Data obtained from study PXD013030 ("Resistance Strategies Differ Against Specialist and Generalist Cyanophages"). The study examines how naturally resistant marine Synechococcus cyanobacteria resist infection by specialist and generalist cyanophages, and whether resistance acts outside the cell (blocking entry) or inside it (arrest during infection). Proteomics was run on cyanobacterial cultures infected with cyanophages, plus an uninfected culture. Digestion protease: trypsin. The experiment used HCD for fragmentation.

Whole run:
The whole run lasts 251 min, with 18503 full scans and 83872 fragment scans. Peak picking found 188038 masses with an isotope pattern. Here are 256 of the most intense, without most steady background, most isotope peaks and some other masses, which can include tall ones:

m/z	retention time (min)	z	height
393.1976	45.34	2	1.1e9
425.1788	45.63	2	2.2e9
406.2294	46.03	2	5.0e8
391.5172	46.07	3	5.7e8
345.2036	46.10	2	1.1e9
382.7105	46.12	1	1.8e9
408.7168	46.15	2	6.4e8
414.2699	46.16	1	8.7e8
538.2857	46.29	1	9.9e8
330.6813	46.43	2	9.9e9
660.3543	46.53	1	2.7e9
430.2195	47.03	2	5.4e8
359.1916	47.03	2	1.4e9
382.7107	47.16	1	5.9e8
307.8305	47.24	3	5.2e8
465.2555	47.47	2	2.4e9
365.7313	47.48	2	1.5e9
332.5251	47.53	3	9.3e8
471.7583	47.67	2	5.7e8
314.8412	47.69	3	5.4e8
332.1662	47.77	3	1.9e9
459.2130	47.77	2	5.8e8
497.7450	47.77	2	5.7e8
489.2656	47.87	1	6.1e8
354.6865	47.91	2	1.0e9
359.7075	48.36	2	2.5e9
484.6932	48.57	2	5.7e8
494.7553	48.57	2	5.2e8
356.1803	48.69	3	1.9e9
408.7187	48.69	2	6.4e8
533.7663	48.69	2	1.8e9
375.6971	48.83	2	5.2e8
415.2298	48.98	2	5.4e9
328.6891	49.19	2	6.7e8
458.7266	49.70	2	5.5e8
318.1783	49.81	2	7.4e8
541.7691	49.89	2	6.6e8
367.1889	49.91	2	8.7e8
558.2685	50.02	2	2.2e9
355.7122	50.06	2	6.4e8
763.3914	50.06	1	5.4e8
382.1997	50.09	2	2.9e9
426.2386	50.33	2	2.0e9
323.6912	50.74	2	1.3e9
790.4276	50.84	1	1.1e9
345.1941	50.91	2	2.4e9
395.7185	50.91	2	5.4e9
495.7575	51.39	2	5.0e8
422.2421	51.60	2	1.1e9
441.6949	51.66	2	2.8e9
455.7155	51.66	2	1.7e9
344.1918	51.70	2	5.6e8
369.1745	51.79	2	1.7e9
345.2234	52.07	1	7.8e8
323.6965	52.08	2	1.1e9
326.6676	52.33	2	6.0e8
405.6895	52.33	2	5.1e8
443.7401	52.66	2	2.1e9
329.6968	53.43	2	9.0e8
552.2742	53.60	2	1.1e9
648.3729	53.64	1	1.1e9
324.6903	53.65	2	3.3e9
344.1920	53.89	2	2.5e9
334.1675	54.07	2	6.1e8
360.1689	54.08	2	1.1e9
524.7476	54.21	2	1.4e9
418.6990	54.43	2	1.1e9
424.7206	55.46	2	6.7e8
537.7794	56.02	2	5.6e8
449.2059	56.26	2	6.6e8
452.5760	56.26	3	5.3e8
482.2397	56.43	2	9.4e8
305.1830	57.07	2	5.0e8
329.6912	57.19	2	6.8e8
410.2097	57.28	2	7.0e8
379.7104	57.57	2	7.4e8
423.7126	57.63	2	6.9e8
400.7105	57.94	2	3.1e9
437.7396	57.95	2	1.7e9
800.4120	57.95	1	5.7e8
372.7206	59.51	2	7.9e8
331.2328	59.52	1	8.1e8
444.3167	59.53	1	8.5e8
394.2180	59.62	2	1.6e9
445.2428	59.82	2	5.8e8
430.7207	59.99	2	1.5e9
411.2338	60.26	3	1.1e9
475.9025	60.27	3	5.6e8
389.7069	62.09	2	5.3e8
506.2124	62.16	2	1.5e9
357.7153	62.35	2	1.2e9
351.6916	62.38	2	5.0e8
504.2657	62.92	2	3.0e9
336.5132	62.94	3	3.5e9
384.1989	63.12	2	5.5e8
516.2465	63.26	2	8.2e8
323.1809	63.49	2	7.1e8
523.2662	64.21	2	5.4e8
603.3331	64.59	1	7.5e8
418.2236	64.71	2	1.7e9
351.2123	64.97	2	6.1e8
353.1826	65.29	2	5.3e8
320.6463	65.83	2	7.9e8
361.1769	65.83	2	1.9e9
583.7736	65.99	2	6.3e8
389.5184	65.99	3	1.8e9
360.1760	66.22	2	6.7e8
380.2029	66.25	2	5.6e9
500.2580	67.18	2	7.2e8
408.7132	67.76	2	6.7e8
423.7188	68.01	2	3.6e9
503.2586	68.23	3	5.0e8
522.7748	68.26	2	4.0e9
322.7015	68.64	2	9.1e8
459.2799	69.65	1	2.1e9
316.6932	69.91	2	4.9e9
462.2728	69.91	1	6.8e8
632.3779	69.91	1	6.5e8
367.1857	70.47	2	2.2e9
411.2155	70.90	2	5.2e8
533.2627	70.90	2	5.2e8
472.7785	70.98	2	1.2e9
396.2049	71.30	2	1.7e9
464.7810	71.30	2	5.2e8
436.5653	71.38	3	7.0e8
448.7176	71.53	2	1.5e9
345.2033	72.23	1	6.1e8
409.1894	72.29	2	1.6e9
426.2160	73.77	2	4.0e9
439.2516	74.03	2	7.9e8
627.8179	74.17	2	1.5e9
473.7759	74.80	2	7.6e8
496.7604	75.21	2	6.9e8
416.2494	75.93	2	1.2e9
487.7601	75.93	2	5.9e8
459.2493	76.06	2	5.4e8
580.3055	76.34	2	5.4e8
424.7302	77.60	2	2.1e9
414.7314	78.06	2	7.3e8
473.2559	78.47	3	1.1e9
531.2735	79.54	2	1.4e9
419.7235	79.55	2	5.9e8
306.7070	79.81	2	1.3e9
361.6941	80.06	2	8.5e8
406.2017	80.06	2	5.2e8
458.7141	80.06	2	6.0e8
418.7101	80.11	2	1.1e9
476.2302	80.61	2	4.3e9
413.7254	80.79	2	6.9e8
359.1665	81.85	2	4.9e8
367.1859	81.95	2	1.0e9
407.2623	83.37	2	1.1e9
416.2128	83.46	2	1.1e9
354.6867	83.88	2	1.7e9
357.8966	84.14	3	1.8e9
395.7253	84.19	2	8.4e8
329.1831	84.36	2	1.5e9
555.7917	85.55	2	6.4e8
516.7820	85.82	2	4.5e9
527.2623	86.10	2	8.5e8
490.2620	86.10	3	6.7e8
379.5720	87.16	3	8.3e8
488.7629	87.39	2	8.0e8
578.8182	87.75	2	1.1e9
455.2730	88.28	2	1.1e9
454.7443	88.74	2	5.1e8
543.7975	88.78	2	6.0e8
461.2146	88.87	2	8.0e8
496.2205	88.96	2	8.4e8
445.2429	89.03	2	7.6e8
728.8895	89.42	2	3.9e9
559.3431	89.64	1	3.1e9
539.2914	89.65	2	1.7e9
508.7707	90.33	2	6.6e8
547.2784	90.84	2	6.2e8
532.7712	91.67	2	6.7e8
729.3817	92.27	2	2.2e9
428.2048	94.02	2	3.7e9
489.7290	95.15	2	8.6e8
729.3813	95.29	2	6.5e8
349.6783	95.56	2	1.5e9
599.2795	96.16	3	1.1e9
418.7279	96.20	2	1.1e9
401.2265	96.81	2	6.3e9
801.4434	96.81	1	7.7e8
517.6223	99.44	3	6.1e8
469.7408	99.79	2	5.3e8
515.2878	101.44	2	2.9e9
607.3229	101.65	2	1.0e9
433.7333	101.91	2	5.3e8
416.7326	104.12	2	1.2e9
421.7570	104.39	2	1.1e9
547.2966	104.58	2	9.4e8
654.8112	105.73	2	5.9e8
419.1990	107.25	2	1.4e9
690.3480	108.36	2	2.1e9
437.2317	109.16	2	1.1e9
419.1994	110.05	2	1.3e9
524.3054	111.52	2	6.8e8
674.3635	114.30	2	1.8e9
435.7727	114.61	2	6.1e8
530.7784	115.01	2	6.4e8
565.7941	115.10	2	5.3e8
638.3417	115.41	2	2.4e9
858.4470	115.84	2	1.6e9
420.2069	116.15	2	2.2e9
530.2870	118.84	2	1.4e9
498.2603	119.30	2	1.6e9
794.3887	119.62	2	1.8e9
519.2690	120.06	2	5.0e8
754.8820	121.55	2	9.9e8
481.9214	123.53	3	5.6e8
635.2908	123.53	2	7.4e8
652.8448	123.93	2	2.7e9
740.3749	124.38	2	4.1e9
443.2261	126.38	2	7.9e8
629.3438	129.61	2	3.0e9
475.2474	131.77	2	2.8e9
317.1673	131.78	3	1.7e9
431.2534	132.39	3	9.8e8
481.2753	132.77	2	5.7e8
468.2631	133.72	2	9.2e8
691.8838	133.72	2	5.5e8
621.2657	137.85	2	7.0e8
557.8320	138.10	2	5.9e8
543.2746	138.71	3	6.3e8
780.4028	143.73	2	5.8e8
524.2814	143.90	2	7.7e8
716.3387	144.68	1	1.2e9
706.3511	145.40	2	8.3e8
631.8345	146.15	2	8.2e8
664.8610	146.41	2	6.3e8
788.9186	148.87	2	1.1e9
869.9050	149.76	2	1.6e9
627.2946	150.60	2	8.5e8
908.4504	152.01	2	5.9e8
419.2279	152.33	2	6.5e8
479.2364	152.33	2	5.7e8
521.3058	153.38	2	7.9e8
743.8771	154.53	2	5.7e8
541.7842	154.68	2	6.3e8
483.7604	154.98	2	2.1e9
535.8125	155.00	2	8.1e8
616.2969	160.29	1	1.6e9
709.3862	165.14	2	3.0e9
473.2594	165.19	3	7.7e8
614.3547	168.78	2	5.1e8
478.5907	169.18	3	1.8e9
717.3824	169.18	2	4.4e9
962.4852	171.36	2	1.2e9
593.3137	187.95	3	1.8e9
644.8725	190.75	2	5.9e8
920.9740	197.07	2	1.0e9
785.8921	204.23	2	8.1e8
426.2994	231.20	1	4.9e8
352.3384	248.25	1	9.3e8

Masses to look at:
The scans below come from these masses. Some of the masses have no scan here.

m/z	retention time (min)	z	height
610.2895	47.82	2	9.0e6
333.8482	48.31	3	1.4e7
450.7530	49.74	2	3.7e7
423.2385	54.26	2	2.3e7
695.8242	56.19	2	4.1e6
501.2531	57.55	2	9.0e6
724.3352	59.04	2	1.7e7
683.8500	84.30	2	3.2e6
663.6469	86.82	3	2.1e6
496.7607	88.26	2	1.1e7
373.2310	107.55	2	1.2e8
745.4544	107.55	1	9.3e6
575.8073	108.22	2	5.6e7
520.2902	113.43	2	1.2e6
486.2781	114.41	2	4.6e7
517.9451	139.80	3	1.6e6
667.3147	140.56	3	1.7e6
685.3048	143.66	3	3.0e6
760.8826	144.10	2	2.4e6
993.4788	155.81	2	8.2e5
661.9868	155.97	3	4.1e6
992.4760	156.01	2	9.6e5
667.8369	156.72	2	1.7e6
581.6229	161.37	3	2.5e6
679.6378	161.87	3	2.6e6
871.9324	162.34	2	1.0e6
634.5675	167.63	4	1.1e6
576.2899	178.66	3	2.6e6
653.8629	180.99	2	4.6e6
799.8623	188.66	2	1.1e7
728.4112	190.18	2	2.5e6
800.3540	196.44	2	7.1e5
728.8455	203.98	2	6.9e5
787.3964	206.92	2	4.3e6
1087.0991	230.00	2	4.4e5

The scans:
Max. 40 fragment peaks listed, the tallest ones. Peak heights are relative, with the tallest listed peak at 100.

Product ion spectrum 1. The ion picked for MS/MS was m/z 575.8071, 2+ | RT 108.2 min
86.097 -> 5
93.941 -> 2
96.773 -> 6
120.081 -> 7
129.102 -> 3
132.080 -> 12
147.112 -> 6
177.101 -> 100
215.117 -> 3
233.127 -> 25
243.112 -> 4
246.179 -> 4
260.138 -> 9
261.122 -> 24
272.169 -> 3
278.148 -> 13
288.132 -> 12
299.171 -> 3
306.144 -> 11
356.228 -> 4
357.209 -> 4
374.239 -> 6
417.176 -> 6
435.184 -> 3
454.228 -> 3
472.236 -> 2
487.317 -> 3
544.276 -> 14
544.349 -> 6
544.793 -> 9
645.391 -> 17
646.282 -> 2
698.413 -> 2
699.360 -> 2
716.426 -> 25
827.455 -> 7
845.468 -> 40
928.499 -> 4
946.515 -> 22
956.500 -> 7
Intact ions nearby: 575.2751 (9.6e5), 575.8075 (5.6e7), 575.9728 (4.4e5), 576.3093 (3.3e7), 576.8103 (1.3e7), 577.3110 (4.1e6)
Peak assignments:
a1	177.101
y8	845.468
y7	716.426
y9	946.515
y6	645.391
a2	278.148
b2-18	288.132
b2	306.144
immonium F	120.081
y8-18	827.455
y5	544.349
y1	147.112
b3-18	417.176
y3	374.239
immonium L/I	86.097
y2	246.179
y3-18	356.228
y3-17	357.209
y9-18	928.499
b3	435.184
internal-GIQ	299.171
y4	487.317
y1-18	129.102
y7-18	698.413
b6-18	646.282
Best match: [+57.0215]-FTEATGIQVK
Confidence in the match: moderate, 75%
Other candidates: another sequence or form, very low, 25%

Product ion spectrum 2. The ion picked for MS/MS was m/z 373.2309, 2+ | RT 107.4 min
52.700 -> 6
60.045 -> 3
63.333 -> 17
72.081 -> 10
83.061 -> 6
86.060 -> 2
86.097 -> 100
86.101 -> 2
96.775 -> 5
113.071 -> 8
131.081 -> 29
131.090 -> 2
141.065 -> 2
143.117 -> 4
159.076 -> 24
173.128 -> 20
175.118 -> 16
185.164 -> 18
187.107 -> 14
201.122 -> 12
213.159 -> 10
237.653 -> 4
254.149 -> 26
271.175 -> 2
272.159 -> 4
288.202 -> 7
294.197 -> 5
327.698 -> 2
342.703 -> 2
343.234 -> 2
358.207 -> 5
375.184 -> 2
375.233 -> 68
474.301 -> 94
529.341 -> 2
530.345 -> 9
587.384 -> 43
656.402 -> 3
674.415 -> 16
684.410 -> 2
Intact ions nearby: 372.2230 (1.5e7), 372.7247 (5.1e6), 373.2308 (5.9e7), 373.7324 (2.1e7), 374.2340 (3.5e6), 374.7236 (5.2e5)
Peak assignments:
immonium L/I	86.097
y4	474.301
y3	375.233
y5	587.384
a2	131.081
b3-18	254.149
b2	159.076
internal-SL-28	173.128
internal-LV-28	185.164
y1	175.118
y6	674.415
internal-VS	187.107
internal-SL	201.122
internal-LV	213.159
immonium V	72.081
y2	288.202
y3-17	358.207
y5(2+)	294.197
y4(2+)	237.653
b3	272.159
y6-18	656.402
immonium S	60.045
y2-17	271.175
b2-18	141.065
Best match: ASLVSLR
Confidence in the match: very high, 99%
Other candidates: none found

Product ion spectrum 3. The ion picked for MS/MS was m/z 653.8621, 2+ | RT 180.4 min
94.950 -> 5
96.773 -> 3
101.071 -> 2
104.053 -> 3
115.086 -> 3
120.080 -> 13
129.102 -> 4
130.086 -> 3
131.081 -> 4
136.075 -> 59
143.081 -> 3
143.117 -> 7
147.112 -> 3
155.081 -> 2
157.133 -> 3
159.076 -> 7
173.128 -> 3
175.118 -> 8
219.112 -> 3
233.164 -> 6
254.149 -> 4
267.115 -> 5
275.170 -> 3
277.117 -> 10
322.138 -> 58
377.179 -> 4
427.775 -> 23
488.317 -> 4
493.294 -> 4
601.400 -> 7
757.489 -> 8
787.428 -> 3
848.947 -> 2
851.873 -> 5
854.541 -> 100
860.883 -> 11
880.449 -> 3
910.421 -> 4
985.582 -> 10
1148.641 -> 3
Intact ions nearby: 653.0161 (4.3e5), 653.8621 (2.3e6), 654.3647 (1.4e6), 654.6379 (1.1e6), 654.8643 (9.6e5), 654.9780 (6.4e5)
Peak assignments:
y8	854.541
immonium Y	136.075
b3	322.138
y8(2+)	427.775
y9	985.582
y7	757.489
y1	175.118
y5	601.400
b2	159.076
y9(2+)	493.294
y4	488.317
a2	131.081
internal-PGV	254.149
y10	1148.641
immonium M	104.053
internal-PG	155.081
Best match: SAYMPGVLLTVR
Confidence in the match: very high, 99%
Other candidates: none found

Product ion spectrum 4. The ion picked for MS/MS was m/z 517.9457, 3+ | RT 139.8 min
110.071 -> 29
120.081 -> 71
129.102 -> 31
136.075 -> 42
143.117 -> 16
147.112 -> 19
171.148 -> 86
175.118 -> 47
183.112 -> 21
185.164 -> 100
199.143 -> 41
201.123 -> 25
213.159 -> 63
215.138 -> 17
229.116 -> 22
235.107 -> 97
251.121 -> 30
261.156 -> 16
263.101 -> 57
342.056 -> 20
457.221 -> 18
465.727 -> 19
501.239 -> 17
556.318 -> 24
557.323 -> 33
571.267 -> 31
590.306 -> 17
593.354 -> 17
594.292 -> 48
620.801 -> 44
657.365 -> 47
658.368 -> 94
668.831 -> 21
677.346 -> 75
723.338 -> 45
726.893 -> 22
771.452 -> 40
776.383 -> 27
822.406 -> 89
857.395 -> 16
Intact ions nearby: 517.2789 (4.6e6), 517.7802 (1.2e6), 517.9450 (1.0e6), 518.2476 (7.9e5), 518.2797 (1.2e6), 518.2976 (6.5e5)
Peak assignments:
a2	171.148
y11(2+)	677.346
y1	175.118
y10(2+)	620.801
b2	199.143
y9(2+)	571.267
immonium H	110.071
y6	776.383
y11-17(2+)	668.831
y7(2+)	457.221
y5	590.306
Best match: VVIVNNHWQGMVR
Confidence in the match: very high, 99%
Other candidates: none found

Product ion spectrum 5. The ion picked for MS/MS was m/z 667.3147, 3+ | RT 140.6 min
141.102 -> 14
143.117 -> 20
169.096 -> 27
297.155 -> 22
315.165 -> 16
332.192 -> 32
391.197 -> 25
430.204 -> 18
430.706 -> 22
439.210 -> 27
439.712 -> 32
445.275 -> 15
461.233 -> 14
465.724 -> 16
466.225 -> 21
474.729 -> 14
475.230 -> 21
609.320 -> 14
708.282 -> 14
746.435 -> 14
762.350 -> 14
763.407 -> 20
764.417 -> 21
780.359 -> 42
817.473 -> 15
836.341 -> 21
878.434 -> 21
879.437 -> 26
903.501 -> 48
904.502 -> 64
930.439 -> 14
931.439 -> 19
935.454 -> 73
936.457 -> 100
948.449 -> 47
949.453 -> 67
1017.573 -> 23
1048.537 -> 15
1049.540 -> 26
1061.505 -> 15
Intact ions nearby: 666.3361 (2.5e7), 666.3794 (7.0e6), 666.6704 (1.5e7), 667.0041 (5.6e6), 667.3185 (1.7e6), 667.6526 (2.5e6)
Peak assignments:
b8	903.501
y3	391.197
y8	836.341
y6	708.282
Best match: KAFIDQTVNFGASDDPM[+15.9949]K
Confidence in the match: low, 60%
Other candidates: another sequence or form, low, 40%

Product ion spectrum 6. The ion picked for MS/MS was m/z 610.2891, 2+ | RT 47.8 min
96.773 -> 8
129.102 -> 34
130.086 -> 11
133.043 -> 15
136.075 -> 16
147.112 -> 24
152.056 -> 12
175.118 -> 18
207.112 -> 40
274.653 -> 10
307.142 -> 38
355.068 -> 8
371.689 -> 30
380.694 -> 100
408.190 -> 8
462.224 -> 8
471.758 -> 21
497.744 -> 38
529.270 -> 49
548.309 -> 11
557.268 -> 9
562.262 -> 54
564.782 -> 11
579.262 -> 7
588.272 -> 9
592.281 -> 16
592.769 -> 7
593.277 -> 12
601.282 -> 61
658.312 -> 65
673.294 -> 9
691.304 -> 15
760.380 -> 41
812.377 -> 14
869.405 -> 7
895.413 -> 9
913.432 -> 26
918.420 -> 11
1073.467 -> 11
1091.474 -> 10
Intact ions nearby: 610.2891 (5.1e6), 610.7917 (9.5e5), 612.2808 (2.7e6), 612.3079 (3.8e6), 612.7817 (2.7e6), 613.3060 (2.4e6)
Peak assignments:
b6	658.312
parent-18(2+)	601.282
y5	562.262
b5	529.270
y2	307.142
y1-18	129.102
b9	913.432
y1	147.112
immonium C(cam)	133.043
y6	691.304
b8	812.377
b10	1073.467
y1-17	130.086
y6-18	673.294
b9-18	895.413
y3	408.190
Best match: RVTGDEPGTC[+57.0215]K
Confidence in the match: very high, 99%
Other candidates: none found

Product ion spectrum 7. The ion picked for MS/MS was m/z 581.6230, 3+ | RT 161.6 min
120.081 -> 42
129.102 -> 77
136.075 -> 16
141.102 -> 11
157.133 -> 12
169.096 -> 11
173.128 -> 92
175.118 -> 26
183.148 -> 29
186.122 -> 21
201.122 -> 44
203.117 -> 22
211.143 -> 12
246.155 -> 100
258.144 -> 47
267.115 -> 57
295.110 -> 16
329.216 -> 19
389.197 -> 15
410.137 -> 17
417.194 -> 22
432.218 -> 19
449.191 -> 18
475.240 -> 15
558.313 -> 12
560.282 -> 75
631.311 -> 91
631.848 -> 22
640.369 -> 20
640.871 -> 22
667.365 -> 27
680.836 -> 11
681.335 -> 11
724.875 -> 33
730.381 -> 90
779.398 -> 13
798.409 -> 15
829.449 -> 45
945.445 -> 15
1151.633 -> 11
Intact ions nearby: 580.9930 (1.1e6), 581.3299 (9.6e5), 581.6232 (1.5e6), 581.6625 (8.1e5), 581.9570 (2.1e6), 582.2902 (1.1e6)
Peak assignments:
y2	246.155
y6	631.311
y7	730.381
y5	560.282
a2	267.115
y8	829.449
immonium F	120.081
y13(2+)	724.875
y12(2+)	667.365
y1	175.118
y11(2+)	631.848
y4	432.218
b7-17(2+)	449.191
b3	410.137
b2	295.110
y14(2+)	798.409
y10(2+)	558.313
Best match: M[+15.9949]FDAFTK[+57.0215]VVAQADAR
Confidence in the match: moderate, 75%
Other candidates: another sequence or form, very low, 25%

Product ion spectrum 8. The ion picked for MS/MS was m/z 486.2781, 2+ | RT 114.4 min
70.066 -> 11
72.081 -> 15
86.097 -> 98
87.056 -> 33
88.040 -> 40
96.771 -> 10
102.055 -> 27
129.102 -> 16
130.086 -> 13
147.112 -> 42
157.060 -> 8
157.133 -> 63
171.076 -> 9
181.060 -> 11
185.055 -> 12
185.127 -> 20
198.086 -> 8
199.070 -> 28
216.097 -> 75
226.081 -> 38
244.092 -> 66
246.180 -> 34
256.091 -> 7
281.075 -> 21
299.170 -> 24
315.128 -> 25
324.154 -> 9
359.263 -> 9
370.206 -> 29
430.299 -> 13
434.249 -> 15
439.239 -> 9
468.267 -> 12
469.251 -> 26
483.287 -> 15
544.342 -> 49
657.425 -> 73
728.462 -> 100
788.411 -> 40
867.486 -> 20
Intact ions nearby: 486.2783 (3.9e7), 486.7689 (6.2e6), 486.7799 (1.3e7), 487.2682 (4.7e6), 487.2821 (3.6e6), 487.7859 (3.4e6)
Peak assignments:
y7	728.462
immonium L/I	86.097
a2	216.097
y6	657.425
b2	244.092
internal-AL-28	157.133
y5	544.342
y1	147.112
b2-18	226.081
y2	246.180
a1	87.056
internal-ALNA	370.206
immonium E	102.055
b3	315.128
internal-ALN	299.170
internal-AL	185.127
y1-18	129.102
immonium V	72.081
y1-17	130.086
y4	430.299
y3	359.263
Best match: NEALNAIVK
Confidence in the match: very high, 99%
Other candidates: none found

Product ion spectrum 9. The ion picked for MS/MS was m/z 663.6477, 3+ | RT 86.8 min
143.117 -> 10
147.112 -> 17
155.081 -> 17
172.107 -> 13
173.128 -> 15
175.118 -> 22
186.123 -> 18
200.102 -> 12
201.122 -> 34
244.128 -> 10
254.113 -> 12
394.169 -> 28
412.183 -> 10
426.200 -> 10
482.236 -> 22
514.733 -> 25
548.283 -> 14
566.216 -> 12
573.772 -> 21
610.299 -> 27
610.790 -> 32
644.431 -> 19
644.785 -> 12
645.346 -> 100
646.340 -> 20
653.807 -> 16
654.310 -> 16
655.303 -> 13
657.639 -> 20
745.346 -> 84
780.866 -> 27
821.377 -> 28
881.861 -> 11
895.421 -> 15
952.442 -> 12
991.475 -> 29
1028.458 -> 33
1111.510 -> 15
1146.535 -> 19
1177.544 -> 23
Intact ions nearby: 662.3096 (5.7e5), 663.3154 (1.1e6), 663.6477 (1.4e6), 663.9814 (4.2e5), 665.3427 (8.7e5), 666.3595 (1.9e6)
Peak assignments:
y14(2+)	745.346
y9	991.475
y7	821.377
y15(2+)	780.866
y11	1177.544
b6-18	482.236
parent-18(3+)	657.639
y1	147.112
y18(2+)	895.421
y4	548.283
a2	172.107
b2	200.102
b3-17	254.113
b5-17	412.183
Best match: QAAGTAPSQGEGLSADHYTK
Confidence in the match: high, 90%
Other candidates: none found

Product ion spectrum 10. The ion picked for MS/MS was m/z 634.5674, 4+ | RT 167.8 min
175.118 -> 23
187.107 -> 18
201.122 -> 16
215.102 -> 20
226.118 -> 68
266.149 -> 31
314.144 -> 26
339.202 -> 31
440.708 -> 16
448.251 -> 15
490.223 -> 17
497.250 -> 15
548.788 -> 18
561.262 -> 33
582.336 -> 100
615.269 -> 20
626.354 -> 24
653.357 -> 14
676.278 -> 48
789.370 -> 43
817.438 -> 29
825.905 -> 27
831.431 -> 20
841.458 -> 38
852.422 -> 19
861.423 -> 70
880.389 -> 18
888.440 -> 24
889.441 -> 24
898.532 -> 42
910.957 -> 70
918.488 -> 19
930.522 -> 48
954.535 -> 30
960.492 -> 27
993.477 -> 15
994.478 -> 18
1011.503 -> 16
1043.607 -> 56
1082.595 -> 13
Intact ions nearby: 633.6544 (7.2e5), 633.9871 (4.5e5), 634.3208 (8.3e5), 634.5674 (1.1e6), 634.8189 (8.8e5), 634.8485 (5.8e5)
Peak assignments:
y16(2+)	910.957
y15(2+)	861.423
y14(2+)	825.905
y17(2+)	960.492
internal-GQQ	314.144
y1	175.118
b2	215.102
b6	615.269
y15-18(2+)	852.422
y8	918.488
a2	187.107
y4	448.251
Best match: VDSGQQVVATEDHHILEDITTAR via the M+1 peak
Confidence in the match: high, 90%
Other candidates: none found

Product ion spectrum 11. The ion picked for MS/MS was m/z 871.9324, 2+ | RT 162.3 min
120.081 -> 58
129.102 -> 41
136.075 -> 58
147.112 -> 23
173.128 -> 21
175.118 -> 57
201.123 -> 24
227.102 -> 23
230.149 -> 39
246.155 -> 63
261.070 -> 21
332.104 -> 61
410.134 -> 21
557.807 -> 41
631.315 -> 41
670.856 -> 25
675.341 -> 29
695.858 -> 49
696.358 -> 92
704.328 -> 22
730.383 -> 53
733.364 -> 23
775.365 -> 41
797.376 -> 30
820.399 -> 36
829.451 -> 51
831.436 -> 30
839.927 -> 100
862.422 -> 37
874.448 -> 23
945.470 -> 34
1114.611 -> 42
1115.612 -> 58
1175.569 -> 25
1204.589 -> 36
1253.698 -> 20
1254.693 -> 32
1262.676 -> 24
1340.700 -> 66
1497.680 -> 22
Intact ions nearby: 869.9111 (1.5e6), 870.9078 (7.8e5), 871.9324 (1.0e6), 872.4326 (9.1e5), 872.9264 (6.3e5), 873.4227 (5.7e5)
Peak assignments:
parent-64(2+)	839.927
y2	246.155
y10	1115.612
immonium F	120.081
y1	175.118
y7	730.383
y8	829.451
y6	631.315
y11	1262.676
b13	1497.680
b3	410.134
Best match: M[+15.9949]FDAFTK[+57.0215]VVAQADAR
Confidence in the match: moderate, 75%
Other candidates: another sequence or form, very low, 25%

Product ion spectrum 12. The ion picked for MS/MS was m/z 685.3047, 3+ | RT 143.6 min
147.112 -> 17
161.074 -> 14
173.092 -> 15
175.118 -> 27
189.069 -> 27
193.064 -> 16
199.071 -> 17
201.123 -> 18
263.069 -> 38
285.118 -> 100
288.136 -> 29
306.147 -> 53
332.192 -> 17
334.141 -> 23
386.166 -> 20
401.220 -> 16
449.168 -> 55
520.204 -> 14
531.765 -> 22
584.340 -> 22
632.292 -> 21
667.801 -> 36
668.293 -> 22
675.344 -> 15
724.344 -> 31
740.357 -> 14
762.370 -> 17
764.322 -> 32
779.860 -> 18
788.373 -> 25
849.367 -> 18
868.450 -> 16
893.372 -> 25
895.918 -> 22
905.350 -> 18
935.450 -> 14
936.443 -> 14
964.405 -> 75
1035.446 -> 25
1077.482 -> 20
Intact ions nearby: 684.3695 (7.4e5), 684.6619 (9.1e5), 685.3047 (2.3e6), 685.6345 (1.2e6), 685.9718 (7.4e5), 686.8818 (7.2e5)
Peak assignments:
y8	964.405
b2	263.069
y12(2+)	667.801
y13(2+)	724.344
y14(2+)	788.373
y7	893.372
y9	1035.446
y16(2+)	895.918
y14-17(2+)	779.860
b2-64	199.071
y1	147.112
Best match: M[+15.9949]DSQQLADLAAEAC[+57.0215]DDRK via the M+1 peak
Confidence in the match: very high, 99%
Other candidates: none found

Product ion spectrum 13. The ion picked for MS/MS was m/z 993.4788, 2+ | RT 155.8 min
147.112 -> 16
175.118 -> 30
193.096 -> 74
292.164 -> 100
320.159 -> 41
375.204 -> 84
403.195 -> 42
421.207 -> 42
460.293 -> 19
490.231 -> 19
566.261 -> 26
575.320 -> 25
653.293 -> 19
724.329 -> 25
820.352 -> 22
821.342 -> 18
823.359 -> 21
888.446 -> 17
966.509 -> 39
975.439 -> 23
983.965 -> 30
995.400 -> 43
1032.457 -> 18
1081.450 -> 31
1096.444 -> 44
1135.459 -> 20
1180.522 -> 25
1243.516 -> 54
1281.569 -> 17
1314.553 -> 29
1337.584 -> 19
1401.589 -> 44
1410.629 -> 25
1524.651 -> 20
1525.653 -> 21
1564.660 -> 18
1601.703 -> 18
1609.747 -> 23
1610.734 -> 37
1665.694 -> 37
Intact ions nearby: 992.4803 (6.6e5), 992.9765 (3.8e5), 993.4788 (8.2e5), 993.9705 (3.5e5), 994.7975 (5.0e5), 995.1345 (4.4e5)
Peak assignments:
y3	375.204
y10	1081.450
parent-17(2+)	983.965
y11	1180.522
b5	575.320
b15	1609.747
y8	820.352
y14 iso1	1525.653
y14	1524.651
y4	490.231
b4	460.293
y12	1281.569
y1	147.112
Best match: KAFIDQTVNFGASDDPMK via the M+2 peak
Confidence in the match: very high, 98%
Other candidates: none found

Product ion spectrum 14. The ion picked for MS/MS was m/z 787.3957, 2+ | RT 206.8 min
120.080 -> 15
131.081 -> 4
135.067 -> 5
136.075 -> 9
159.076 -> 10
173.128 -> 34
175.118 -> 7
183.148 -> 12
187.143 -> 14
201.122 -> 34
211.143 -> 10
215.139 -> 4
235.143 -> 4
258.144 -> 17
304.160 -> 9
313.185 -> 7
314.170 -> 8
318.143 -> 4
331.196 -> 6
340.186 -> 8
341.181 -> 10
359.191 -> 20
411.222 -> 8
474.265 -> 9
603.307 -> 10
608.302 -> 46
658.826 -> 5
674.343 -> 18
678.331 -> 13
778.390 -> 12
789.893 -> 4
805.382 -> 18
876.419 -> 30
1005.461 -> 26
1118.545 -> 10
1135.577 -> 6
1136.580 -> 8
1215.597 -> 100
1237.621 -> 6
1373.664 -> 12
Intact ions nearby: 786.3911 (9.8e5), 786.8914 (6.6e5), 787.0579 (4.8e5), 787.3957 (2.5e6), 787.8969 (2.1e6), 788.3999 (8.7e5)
Peak assignments:
y11	1215.597
y11(2+)	608.302
a2	173.128
b2	201.122
y8	876.419
y9	1005.461
b4	359.191
y7	805.382
y6	674.343
b3	258.144
y13-18(2+)	678.331
parent-18(2+)	778.390
internal-PL-28	183.148
y13	1373.664
internal-GT	159.076
b4-18	341.181
internal-PL	211.143
y10	1118.545
y5	603.307
y4	474.265
y2	304.160
internal-PLE	340.186
internal-PLEA	411.222
internal-LEA	314.170
a4	331.196
y12(2+)	658.826
internal-GT-28	131.081
Best match: SLGTPLEAMAEAVRE
Confidence in the match: very high, 99%
Other candidates: none found

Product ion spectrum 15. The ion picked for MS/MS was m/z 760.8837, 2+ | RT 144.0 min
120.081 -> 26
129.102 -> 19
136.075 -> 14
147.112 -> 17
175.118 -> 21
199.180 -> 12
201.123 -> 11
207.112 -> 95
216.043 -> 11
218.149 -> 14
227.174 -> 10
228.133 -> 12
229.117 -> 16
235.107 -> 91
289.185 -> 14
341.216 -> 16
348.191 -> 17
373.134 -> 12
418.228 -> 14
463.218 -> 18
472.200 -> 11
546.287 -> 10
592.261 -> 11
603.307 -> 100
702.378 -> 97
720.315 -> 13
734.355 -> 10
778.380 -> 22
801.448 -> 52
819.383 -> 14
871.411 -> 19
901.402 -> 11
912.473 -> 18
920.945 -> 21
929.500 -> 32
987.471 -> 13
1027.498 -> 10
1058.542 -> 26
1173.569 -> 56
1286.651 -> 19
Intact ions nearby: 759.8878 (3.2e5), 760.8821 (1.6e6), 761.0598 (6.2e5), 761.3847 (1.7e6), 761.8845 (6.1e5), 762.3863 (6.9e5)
Peak assignments:
y6	603.307
y7	702.378
a2	207.112
b2	235.107
y11	1173.569
y8	801.448
y9	929.500
y10	1058.542
immonium F	120.081
y1-18	129.102
y12	1286.651
y9-17	912.473
b4	463.218
y1	147.112
b3	348.191
internal-LD	229.117
y4	418.228
y2	218.149
y3	289.185
b7	819.383
b6	720.315
internal-DEQ	373.134
internal-QV	228.133
b5	592.261
y2-17	201.123
internal-DEQV	472.200
y5	546.287
Best match: SFLDEQVVGQEAAK
Confidence in the match: very high, 99%
Other candidates: none found

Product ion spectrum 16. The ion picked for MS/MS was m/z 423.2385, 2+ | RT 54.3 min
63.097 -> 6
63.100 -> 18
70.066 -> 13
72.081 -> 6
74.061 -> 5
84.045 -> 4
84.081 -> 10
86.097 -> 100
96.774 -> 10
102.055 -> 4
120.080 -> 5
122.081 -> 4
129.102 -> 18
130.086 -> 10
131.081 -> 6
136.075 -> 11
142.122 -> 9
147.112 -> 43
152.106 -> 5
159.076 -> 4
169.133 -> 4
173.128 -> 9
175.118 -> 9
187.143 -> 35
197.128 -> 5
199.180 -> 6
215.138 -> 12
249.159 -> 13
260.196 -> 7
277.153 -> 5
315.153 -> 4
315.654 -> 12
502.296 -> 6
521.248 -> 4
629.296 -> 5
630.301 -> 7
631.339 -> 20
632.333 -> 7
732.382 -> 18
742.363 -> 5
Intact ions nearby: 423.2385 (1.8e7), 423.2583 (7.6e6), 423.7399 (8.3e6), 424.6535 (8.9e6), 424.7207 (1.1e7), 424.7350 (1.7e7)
Peak assignments:
immonium L/I	86.097
y1	147.112
a2	187.143
y5	631.339
y6	732.382
y1-18	129.102
b2	215.138
immonium K-17	84.081
y1-17	130.086
immonium V	72.081
y4	502.296
immonium T	74.061
b2-18	197.128
immonium E-18	84.045
immonium E	102.055
Best match: LTEQQVK
Confidence in the match: very high, 98%
Other candidates: none found

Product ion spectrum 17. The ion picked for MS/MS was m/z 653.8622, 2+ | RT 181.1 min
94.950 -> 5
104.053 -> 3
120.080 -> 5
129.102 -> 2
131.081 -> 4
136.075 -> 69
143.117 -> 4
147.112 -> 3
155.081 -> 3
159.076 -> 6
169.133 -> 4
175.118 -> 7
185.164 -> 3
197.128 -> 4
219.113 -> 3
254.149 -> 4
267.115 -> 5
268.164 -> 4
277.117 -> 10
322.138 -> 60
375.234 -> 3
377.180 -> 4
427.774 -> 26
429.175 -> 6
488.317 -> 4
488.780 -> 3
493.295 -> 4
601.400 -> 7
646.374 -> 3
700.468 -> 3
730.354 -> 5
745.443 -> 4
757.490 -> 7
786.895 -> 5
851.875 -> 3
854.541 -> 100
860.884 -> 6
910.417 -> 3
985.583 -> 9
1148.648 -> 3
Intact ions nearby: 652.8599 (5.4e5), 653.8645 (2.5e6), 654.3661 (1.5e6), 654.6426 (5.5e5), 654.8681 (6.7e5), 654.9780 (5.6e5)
The same precursor as scan 3. The peaks in common include scan 3's y4, y5, y7, y8, y8(2+), y9, y9(2+) and y10.
Peak assignments:
y8	854.541
immonium Y	136.075
b3	322.138
y8(2+)	427.774
y9	985.583
y5	601.400
y7	757.490
y1	175.118
b2	159.076
internal-PGV	254.149
y9(2+)	493.295
y4	488.317
a2	131.081
y3	375.234
internal-PG	155.081
immonium M	104.053
y10	1148.648
y6	700.468
Best match: SAYMPGVLLTVR
Confidence in the match: very high, 99%
Other candidates: none found

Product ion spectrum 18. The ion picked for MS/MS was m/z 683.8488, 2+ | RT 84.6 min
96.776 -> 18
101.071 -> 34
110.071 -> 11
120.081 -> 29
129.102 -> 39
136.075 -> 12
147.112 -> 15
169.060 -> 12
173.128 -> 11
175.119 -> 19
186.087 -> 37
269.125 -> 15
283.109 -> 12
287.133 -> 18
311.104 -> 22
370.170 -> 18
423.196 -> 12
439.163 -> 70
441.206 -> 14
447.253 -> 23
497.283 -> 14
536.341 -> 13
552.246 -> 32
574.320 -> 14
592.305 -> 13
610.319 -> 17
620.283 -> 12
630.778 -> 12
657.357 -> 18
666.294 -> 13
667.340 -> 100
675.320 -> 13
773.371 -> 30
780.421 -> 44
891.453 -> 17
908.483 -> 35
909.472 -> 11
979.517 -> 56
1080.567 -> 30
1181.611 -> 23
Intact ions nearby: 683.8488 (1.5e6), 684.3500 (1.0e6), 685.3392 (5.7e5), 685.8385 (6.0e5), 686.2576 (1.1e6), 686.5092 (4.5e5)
Peak assignments:
y6	667.340
y9	979.517
y7	780.421
y1-18	129.102
b2	186.087
y8	908.483
immonium Q	101.071
y10	1080.567
y4	447.253
y11	1181.611
b3	287.133
b4-18	370.170
y8-17	891.453
y5	610.319
b3-18	269.125
y1	147.112
b5-18	441.206
y5-18	592.305
immonium Y	136.075
b2-17	169.060
Best match: ANTTAQIGYGSK[+27.9949]K
Confidence in the match: moderate, 65%
Other candidates: ANTTAQIGYGS[+27.9949]KK, very low, 25%
Too few site-determining ions to place the modification firmly.

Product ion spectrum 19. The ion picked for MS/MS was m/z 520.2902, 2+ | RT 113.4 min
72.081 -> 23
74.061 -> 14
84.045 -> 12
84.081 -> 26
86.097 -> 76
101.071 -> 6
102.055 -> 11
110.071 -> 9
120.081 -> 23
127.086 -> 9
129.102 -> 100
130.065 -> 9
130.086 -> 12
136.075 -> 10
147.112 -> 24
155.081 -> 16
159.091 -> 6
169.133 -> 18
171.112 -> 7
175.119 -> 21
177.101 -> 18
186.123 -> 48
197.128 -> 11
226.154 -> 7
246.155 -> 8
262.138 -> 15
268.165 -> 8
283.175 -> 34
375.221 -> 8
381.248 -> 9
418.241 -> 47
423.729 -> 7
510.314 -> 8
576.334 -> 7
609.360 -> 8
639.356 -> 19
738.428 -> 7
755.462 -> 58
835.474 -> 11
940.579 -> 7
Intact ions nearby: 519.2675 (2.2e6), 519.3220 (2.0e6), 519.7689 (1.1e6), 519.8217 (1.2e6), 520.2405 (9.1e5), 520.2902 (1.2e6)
Peak assignments:
y7(2+)	418.241
immonium V	72.081
immonium F	120.081
y1	175.119
y5	639.356
a2	177.101
immonium E-18	84.045
y7	835.474
immonium E	102.055
immonium H	110.071
y4	510.314
y6	738.428
Best match: GFPVEVVHR
Confidence in the match: high, 90%
Other candidates: none found

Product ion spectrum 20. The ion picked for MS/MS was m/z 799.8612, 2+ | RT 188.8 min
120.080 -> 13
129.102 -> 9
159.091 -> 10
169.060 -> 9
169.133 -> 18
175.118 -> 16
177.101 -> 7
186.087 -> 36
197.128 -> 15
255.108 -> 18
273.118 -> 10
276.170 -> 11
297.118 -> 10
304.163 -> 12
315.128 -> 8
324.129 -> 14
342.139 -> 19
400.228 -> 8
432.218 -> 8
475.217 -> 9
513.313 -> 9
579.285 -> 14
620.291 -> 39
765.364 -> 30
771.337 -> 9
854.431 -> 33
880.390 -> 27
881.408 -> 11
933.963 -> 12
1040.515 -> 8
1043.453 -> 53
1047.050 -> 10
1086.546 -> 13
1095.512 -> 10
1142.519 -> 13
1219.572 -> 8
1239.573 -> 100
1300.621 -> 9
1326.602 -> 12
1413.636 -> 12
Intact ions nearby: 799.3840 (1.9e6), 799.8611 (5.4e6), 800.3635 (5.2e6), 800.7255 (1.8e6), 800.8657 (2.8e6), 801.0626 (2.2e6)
Peak assignments:
y9	1239.573
y7	1043.453
y9(2+)	620.291
b2	186.087
y5	765.364
y6	880.390
b4-18	342.139
internal-PV-28	169.133
b3-18	255.108
y1	175.118
internal-PV	197.128
y4	579.285
immonium F	120.080
y8	1142.519
y10	1326.602
y2	304.163
y11	1413.636
immonium W	159.091
b3	273.118
b2-17	169.060
internal-PVYD	475.217
y3	432.218
Best match: ANSSPVYDWFQER
Confidence in the match: very high, 99%
Other candidates: none found

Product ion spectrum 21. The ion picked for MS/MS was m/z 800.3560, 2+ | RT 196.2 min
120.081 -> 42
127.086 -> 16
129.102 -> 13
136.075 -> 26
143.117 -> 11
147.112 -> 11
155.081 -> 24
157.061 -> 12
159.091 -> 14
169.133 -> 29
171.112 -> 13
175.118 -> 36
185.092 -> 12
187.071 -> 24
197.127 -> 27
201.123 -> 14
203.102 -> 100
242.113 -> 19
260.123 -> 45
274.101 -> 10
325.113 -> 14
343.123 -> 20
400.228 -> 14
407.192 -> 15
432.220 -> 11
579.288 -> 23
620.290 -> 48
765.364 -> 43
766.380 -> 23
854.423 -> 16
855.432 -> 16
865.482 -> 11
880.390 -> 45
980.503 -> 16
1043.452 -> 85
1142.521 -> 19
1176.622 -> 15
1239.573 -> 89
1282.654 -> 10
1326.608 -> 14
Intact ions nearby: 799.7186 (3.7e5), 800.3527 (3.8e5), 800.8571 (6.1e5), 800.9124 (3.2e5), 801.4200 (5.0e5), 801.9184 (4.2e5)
Compared with scan 20, the neutral mass is about 0.99 Da heavier. Recurring here: scan 20's y4, y5, y6, y7, y8, y9, y9(2+) and y10. Moved by the same mass: scan 20's b2 to 187.071, b3 to 274.101.
Peak assignments:
y9	1239.573
y7	1043.452
y9(2+)	620.290
y6	880.390
y5	765.364
immonium F	120.081
y1	175.118
internal-PV-28	169.133
internal-PV	197.127
immonium Y	136.075
b2	187.071
y4	579.288
b4-18	343.123
y8	1142.521
y10	1326.608
immonium W	159.091
internal-SP	185.092
y3	432.220
b3	274.101
Best match: AN[+0.9840]SSPVYDWFQER
Confidence in the match: very high, 98%
Other candidates: none found

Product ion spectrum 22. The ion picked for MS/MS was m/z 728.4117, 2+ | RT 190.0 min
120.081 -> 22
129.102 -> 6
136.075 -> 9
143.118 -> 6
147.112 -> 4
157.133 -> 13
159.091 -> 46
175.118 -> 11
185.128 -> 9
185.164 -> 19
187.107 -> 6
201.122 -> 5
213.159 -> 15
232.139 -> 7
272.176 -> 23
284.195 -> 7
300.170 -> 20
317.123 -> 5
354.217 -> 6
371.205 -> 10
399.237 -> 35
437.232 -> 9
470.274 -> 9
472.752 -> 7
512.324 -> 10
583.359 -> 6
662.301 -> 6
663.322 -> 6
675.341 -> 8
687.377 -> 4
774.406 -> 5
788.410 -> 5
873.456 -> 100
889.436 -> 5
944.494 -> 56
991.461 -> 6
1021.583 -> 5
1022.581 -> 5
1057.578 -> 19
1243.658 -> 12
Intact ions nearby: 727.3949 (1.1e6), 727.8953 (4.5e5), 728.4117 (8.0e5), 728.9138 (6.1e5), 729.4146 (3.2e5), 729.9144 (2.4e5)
Peak assignments:
y7	873.456
y8	944.494
immonium W	159.091
b3	399.237
internal-IW-28	272.176
internal-IW	300.170
y9	1057.578
a2	185.164
b2	213.159
internal-IA-28	157.133
y10	1243.658
y1	175.118
b4	512.324
internal-WIA	371.205
y7(2+)	437.232
internal-IA	185.128
y8(2+)	472.752
y5	663.322
b5	583.359
Best match: VIWIAPITQQMR
Confidence in the match: very high, 99%
Other candidates: none found

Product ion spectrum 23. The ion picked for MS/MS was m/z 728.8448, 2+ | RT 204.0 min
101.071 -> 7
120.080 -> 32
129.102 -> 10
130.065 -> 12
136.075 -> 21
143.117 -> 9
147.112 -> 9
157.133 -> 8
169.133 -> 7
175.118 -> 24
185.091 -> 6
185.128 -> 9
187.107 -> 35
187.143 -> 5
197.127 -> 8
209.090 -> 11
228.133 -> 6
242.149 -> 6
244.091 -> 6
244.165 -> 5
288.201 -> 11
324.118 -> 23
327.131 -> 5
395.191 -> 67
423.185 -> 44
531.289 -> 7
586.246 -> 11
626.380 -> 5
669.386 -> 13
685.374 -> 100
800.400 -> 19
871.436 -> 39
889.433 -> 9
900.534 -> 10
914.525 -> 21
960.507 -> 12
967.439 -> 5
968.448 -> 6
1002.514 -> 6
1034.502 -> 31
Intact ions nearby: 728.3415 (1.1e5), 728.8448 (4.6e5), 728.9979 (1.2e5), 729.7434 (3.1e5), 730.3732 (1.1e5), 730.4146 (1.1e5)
Peak assignments:
y5	685.374
a4	395.191
b4	423.185
y7	871.436
y8	1034.502
y1	175.118
b3	324.118
immonium Y	136.075
y6	800.400
y2	288.201
b5	586.246
b2	209.090
immonium Q	101.071
internal-NL	228.133
Best match: [-17.0265]-QPDVYADPWNLR
Confidence in the match: very high, 99%
Other candidates: none found

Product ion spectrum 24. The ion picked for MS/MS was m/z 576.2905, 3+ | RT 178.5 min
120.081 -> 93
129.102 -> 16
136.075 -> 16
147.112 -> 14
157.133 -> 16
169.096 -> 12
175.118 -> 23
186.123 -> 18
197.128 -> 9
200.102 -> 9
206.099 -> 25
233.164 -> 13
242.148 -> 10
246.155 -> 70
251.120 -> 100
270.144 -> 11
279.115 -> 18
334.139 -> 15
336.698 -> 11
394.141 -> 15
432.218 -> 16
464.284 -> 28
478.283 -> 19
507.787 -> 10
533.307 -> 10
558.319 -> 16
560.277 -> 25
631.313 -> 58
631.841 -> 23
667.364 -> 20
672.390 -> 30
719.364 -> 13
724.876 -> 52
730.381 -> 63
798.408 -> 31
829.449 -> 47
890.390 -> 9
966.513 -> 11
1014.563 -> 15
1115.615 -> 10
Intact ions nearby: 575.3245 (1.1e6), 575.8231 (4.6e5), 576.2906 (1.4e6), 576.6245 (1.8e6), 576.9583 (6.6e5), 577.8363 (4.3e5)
Peak assignments:
a2	251.120
immonium F	120.081
y2	246.155
y7	730.381
y6	631.313
y13(2+)	724.876
y8	829.449
y14(2+)	798.408
y5	560.277
y11(2+)	631.841
y1	175.118
y12(2+)	667.364
b2	279.115
y4	432.218
b3	394.141
y9	1014.563
internal-FDA	334.139
y10	1115.615
y9(2+)	507.787
internal-FTK[+57.0215]V	533.307
internal-AQ	200.102
Best match: MFDAFTK[+57.0215]VVAQADAR
Confidence in the match: high, 90%
Other candidates: none found

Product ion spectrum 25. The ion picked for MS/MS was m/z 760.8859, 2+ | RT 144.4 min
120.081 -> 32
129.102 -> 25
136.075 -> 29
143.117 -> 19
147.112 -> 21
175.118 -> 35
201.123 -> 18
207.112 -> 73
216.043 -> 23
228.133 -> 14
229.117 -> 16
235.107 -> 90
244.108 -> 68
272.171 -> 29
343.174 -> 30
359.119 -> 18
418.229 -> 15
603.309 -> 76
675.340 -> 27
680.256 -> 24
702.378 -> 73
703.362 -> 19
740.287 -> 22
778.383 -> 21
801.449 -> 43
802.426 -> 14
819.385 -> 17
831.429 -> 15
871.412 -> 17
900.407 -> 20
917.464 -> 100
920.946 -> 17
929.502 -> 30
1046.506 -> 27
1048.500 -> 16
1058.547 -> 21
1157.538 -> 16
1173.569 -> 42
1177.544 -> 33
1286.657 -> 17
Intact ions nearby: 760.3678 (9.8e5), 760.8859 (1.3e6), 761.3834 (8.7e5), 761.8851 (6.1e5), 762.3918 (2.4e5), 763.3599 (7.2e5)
Same precursor as scan 15 and at about the same time. The peaks in common include scan 15's y4, y6, y7, y8, y9, y10, y11 and y12.
Peak assignments:
b2	235.107
y6	603.309
y7	702.378
a2	207.112
y8	801.449
y11	1173.569
immonium F	120.081
y9	929.502
y1-18	129.102
y1	147.112
y10	1058.547
y2-17	201.123
y12	1286.657
b7	819.385
internal-LD	229.117
y4	418.229
internal-QV	228.133
Best match: SFLDEQVVGQEAAK
Confidence in the match: high, 90%
Other candidates: none found
Probably mixed in: GWVMEPVEQTTSR (2+), giving y1 175.118, b2 244.108, b3 343.174, y8 917.464, y9 1046.506, y10 1177.544

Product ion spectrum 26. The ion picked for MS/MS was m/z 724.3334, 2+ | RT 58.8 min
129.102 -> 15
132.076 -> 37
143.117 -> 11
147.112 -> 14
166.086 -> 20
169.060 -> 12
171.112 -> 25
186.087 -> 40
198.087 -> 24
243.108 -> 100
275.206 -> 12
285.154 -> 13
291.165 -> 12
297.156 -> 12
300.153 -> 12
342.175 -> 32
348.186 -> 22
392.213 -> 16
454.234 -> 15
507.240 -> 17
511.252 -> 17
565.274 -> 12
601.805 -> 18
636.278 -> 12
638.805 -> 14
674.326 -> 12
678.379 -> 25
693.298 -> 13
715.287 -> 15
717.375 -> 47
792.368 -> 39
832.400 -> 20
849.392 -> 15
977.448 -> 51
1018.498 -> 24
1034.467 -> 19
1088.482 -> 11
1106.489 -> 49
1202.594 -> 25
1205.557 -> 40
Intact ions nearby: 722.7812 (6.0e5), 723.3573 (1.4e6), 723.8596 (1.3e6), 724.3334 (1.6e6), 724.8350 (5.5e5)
Peak assignments:
b2	243.108
y10	977.448
y11	1106.489
internal-GQ	186.087
y12	1205.557
y8	792.368
b3	342.175
y5	507.240
y4	392.213
y1-18	129.102
y1	147.112
internal-QGV	285.154
y6	636.278
y11-18	1088.482
Best match: [+57.0215]-GQVEGQGVEDGTSK
Confidence in the match: moderate, 75%
Other candidates: another sequence or form, very low, 25%

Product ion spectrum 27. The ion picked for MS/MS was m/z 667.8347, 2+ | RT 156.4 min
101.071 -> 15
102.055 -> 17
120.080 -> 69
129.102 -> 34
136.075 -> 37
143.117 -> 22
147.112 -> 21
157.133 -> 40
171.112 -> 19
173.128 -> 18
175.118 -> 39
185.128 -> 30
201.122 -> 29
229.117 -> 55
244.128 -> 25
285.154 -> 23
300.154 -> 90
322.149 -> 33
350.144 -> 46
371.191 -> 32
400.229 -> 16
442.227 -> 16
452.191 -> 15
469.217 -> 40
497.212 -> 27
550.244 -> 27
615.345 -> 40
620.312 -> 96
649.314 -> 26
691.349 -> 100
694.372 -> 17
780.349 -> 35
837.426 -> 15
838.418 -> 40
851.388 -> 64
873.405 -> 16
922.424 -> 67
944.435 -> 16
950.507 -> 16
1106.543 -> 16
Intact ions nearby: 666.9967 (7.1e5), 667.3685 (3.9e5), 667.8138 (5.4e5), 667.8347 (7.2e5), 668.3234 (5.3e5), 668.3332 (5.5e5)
Peak assignments:
b3	300.154
y9	922.424
y8	851.388
b2	229.117
y7	780.349
y1-18	129.102
internal-DALA	371.191
a2	201.122
y5	550.244
y6	649.314
y2-17	244.128
y1	147.112
y11	1106.543
Best match: IDALAAMVSDSNK
Confidence in the match: very high, 99%
Other candidates: none found

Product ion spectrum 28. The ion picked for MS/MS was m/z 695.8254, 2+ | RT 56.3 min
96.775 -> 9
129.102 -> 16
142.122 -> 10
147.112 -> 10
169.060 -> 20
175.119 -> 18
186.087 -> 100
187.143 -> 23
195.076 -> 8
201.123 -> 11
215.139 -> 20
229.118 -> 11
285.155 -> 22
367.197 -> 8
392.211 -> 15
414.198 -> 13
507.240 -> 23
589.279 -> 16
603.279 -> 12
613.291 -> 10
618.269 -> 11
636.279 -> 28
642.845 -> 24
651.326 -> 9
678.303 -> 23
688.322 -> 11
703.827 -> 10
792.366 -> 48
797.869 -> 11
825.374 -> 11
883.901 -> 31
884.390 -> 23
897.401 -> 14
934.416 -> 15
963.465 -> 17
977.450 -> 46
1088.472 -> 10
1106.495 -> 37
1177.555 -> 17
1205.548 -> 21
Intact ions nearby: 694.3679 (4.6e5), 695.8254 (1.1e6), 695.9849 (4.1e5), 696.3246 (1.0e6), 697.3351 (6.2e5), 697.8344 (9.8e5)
Peak assignments:
b2	186.087
y8	792.366
y10	977.450
y11	1106.495
y6	636.279
y5	507.240
b3	285.155
y12	1205.548
b2-17	169.060
y1-18	129.102
y4	392.211
b4	414.198
y12(2+)	603.279
y6-18	618.269
internal-VE-28	201.123
internal-VE	229.118
y11-18	1088.472
y1	147.112
Best match: GQVEGQGVEDGTSK
Confidence in the match: very high, 99%
Other candidates: none found

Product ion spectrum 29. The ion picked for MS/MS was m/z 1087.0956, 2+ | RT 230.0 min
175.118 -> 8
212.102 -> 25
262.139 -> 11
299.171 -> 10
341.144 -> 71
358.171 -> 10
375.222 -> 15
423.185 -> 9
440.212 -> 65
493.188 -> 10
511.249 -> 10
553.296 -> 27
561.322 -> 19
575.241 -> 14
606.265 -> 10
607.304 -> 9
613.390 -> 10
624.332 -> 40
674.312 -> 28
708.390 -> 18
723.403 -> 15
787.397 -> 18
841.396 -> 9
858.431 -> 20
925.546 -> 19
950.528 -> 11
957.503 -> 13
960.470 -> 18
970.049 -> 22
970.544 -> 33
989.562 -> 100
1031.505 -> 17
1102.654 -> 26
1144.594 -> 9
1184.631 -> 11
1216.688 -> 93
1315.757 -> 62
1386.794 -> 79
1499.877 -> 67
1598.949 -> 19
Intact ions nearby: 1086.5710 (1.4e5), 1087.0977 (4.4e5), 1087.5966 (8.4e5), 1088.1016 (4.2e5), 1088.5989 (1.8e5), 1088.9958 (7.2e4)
Peak assignments:
y9	989.562
y11	1216.688
y13	1386.794
internal-PNE	341.144
y14	1499.877
internal-PNEV	440.212
y12	1315.757
internal-PNEVLA	624.332
y18(2+) iso1	970.544
b6	674.312
internal-PNEVL	553.296
y10	1102.654
internal-PN	212.102
y18(2+)	970.049
b8	858.431
y15	1598.949
y5	561.322
y6	708.390
b7	787.397
y3	375.222
b5	575.241
b9	957.503
b11	1184.631
y2	262.139
Best match: AYPNEVLAVNLPALFSVIDK
Confidence in the match: very high, 99%
Other candidates: none found

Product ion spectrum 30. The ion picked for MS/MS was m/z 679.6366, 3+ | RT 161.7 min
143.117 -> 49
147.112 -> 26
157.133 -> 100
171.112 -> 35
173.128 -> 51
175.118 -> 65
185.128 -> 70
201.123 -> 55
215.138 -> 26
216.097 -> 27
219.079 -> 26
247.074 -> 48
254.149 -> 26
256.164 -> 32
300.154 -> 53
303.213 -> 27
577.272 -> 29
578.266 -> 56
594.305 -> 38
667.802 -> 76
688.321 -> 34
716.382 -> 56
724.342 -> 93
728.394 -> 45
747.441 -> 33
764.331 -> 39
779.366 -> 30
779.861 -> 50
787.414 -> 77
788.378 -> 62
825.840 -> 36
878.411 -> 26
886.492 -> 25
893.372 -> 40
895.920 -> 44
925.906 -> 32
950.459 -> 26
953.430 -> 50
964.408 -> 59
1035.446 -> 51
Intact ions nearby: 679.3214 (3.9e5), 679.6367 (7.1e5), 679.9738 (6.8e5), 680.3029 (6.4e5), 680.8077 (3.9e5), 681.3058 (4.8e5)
Peak assignments:
y13(2+)	724.342
y12(2+)	667.802
y14(2+)	788.378
y8	964.408
internal-LAD	300.154
y9	1035.446
y17(2+)	953.430
y14-17(2+)	779.861
b2	247.074
y16(2+)	895.920
y7	893.372
y6	764.331
internal-LAA	256.164
y14-18(2+)	779.366
y2	303.213
a2	219.079
y1	147.112
Best match: MDSQQLADLAAEAC[+57.0215]DDRK
Confidence in the match: very high, 99%
Other candidates: none found

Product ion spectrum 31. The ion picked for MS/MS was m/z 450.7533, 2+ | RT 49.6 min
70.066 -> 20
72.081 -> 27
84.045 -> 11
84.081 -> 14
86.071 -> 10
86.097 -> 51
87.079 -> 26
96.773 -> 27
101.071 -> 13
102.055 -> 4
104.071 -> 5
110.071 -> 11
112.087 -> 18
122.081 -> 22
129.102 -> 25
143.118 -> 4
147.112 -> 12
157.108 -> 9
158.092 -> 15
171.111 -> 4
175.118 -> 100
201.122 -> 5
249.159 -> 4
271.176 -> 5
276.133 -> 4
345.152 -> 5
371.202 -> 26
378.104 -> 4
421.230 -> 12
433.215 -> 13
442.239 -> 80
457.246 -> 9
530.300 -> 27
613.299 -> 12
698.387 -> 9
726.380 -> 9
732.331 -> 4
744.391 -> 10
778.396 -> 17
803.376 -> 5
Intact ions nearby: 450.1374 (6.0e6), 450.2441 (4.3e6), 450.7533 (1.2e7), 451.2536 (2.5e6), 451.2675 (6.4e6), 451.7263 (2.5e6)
Peak assignments:
y1	175.118
parent-17(2+)	442.239
immonium L/I	86.097
y4	530.300
immonium V	72.081
b3	371.202
immonium R-17	112.087
y1-17	158.092
immonium Q	101.071
b5	613.299
immonium Q-17	84.045
y6	744.391
a6	698.387
b6	726.380
y1-18	157.108
y2-17	271.176
Best match: RVDNQLR
Confidence in the match: very high, 98%
Other candidates: none found

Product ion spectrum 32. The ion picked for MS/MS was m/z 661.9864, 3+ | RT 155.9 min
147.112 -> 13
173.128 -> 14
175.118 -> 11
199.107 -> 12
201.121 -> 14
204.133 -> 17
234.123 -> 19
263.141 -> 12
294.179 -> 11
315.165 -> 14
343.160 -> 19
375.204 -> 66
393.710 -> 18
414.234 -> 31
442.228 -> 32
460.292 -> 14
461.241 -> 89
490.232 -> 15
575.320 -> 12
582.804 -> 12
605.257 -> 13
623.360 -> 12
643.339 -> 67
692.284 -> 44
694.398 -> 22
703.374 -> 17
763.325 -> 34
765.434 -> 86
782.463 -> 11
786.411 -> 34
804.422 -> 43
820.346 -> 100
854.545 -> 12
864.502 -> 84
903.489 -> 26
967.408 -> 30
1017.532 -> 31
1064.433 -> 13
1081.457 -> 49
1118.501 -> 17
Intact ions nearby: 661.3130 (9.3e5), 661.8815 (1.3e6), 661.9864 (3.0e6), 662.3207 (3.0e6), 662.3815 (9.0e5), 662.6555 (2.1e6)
Peak assignments:
y8	820.346
y3	375.204
y10	1081.457
y6	692.284
b7	804.422
y7	763.325
b7-18	786.411
b9	1017.532
y9	967.408
b8	903.489
b7-18(2+)	393.710
b6	703.374
y4	490.232
internal-TV	201.121
b4	460.292
internal-TVN	315.165
internal-TV-28	173.128
y1	147.112
y5	605.257
y10-17	1064.433
b5	575.320
b10(2+)	582.804
Best match: KAFIDQTVNFGASDDPMK
Confidence in the match: very high, 99%
Other candidates: none found

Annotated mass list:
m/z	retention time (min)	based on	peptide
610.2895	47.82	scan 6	RVTGDEPGTC[+57.0215]K
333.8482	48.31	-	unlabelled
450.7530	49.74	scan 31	RVDNQLR
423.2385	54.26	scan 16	LTEQQVK
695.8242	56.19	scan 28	GQVEGQGVEDGTSK
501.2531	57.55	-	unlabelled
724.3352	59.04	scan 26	[+57.0215]-GQVEGQGVEDGTSK (uncertain)
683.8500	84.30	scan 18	ANTTAQIGYGSK[+27.9949]K (site uncertain)
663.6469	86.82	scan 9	QAAGTAPSQGEGLSADHYTK
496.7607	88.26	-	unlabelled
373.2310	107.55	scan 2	ASLVSLR
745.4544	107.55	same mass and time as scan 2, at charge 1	ASLVSLR
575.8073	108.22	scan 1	[+57.0215]-FTEATGIQVK (uncertain)
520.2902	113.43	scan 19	GFPVEVVHR
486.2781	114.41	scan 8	NEALNAIVK
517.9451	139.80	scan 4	VVIVNNHWQGMVR
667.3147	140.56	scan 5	KAFIDQTVNFGASDDPM[+15.9949]K (uncertain)
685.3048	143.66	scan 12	M[+15.9949]DSQQLADLAAEAC[+57.0215]DDRK via the M+1 peak
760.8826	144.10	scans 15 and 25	SFLDEQVVGQEAAK
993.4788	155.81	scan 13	KAFIDQTVNFGASDDPMK via the M+2 peak
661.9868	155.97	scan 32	KAFIDQTVNFGASDDPMK
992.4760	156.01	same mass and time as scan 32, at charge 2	KAFIDQTVNFGASDDPMK
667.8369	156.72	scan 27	IDALAAMVSDSNK
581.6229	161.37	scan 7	M[+15.9949]FDAFTK[+57.0215]VVAQADAR (uncertain)
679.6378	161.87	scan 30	MDSQQLADLAAEAC[+57.0215]DDRK
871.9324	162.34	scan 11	M[+15.9949]FDAFTK[+57.0215]VVAQADAR (uncertain)
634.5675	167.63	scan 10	VDSGQQVVATEDHHILEDITTAR via the M+1 peak
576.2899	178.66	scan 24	MFDAFTK[+57.0215]VVAQADAR
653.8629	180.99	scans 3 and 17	SAYMPGVLLTVR
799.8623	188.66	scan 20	ANSSPVYDWFQER
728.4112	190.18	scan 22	VIWIAPITQQMR
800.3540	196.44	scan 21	AN[+0.9840]SSPVYDWFQER
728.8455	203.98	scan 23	[-17.0265]-QPDVYADPWNLR
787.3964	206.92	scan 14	SLGTPLEAMAEAVRE
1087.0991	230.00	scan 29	AYPNEVLAVNLPALFSVIDK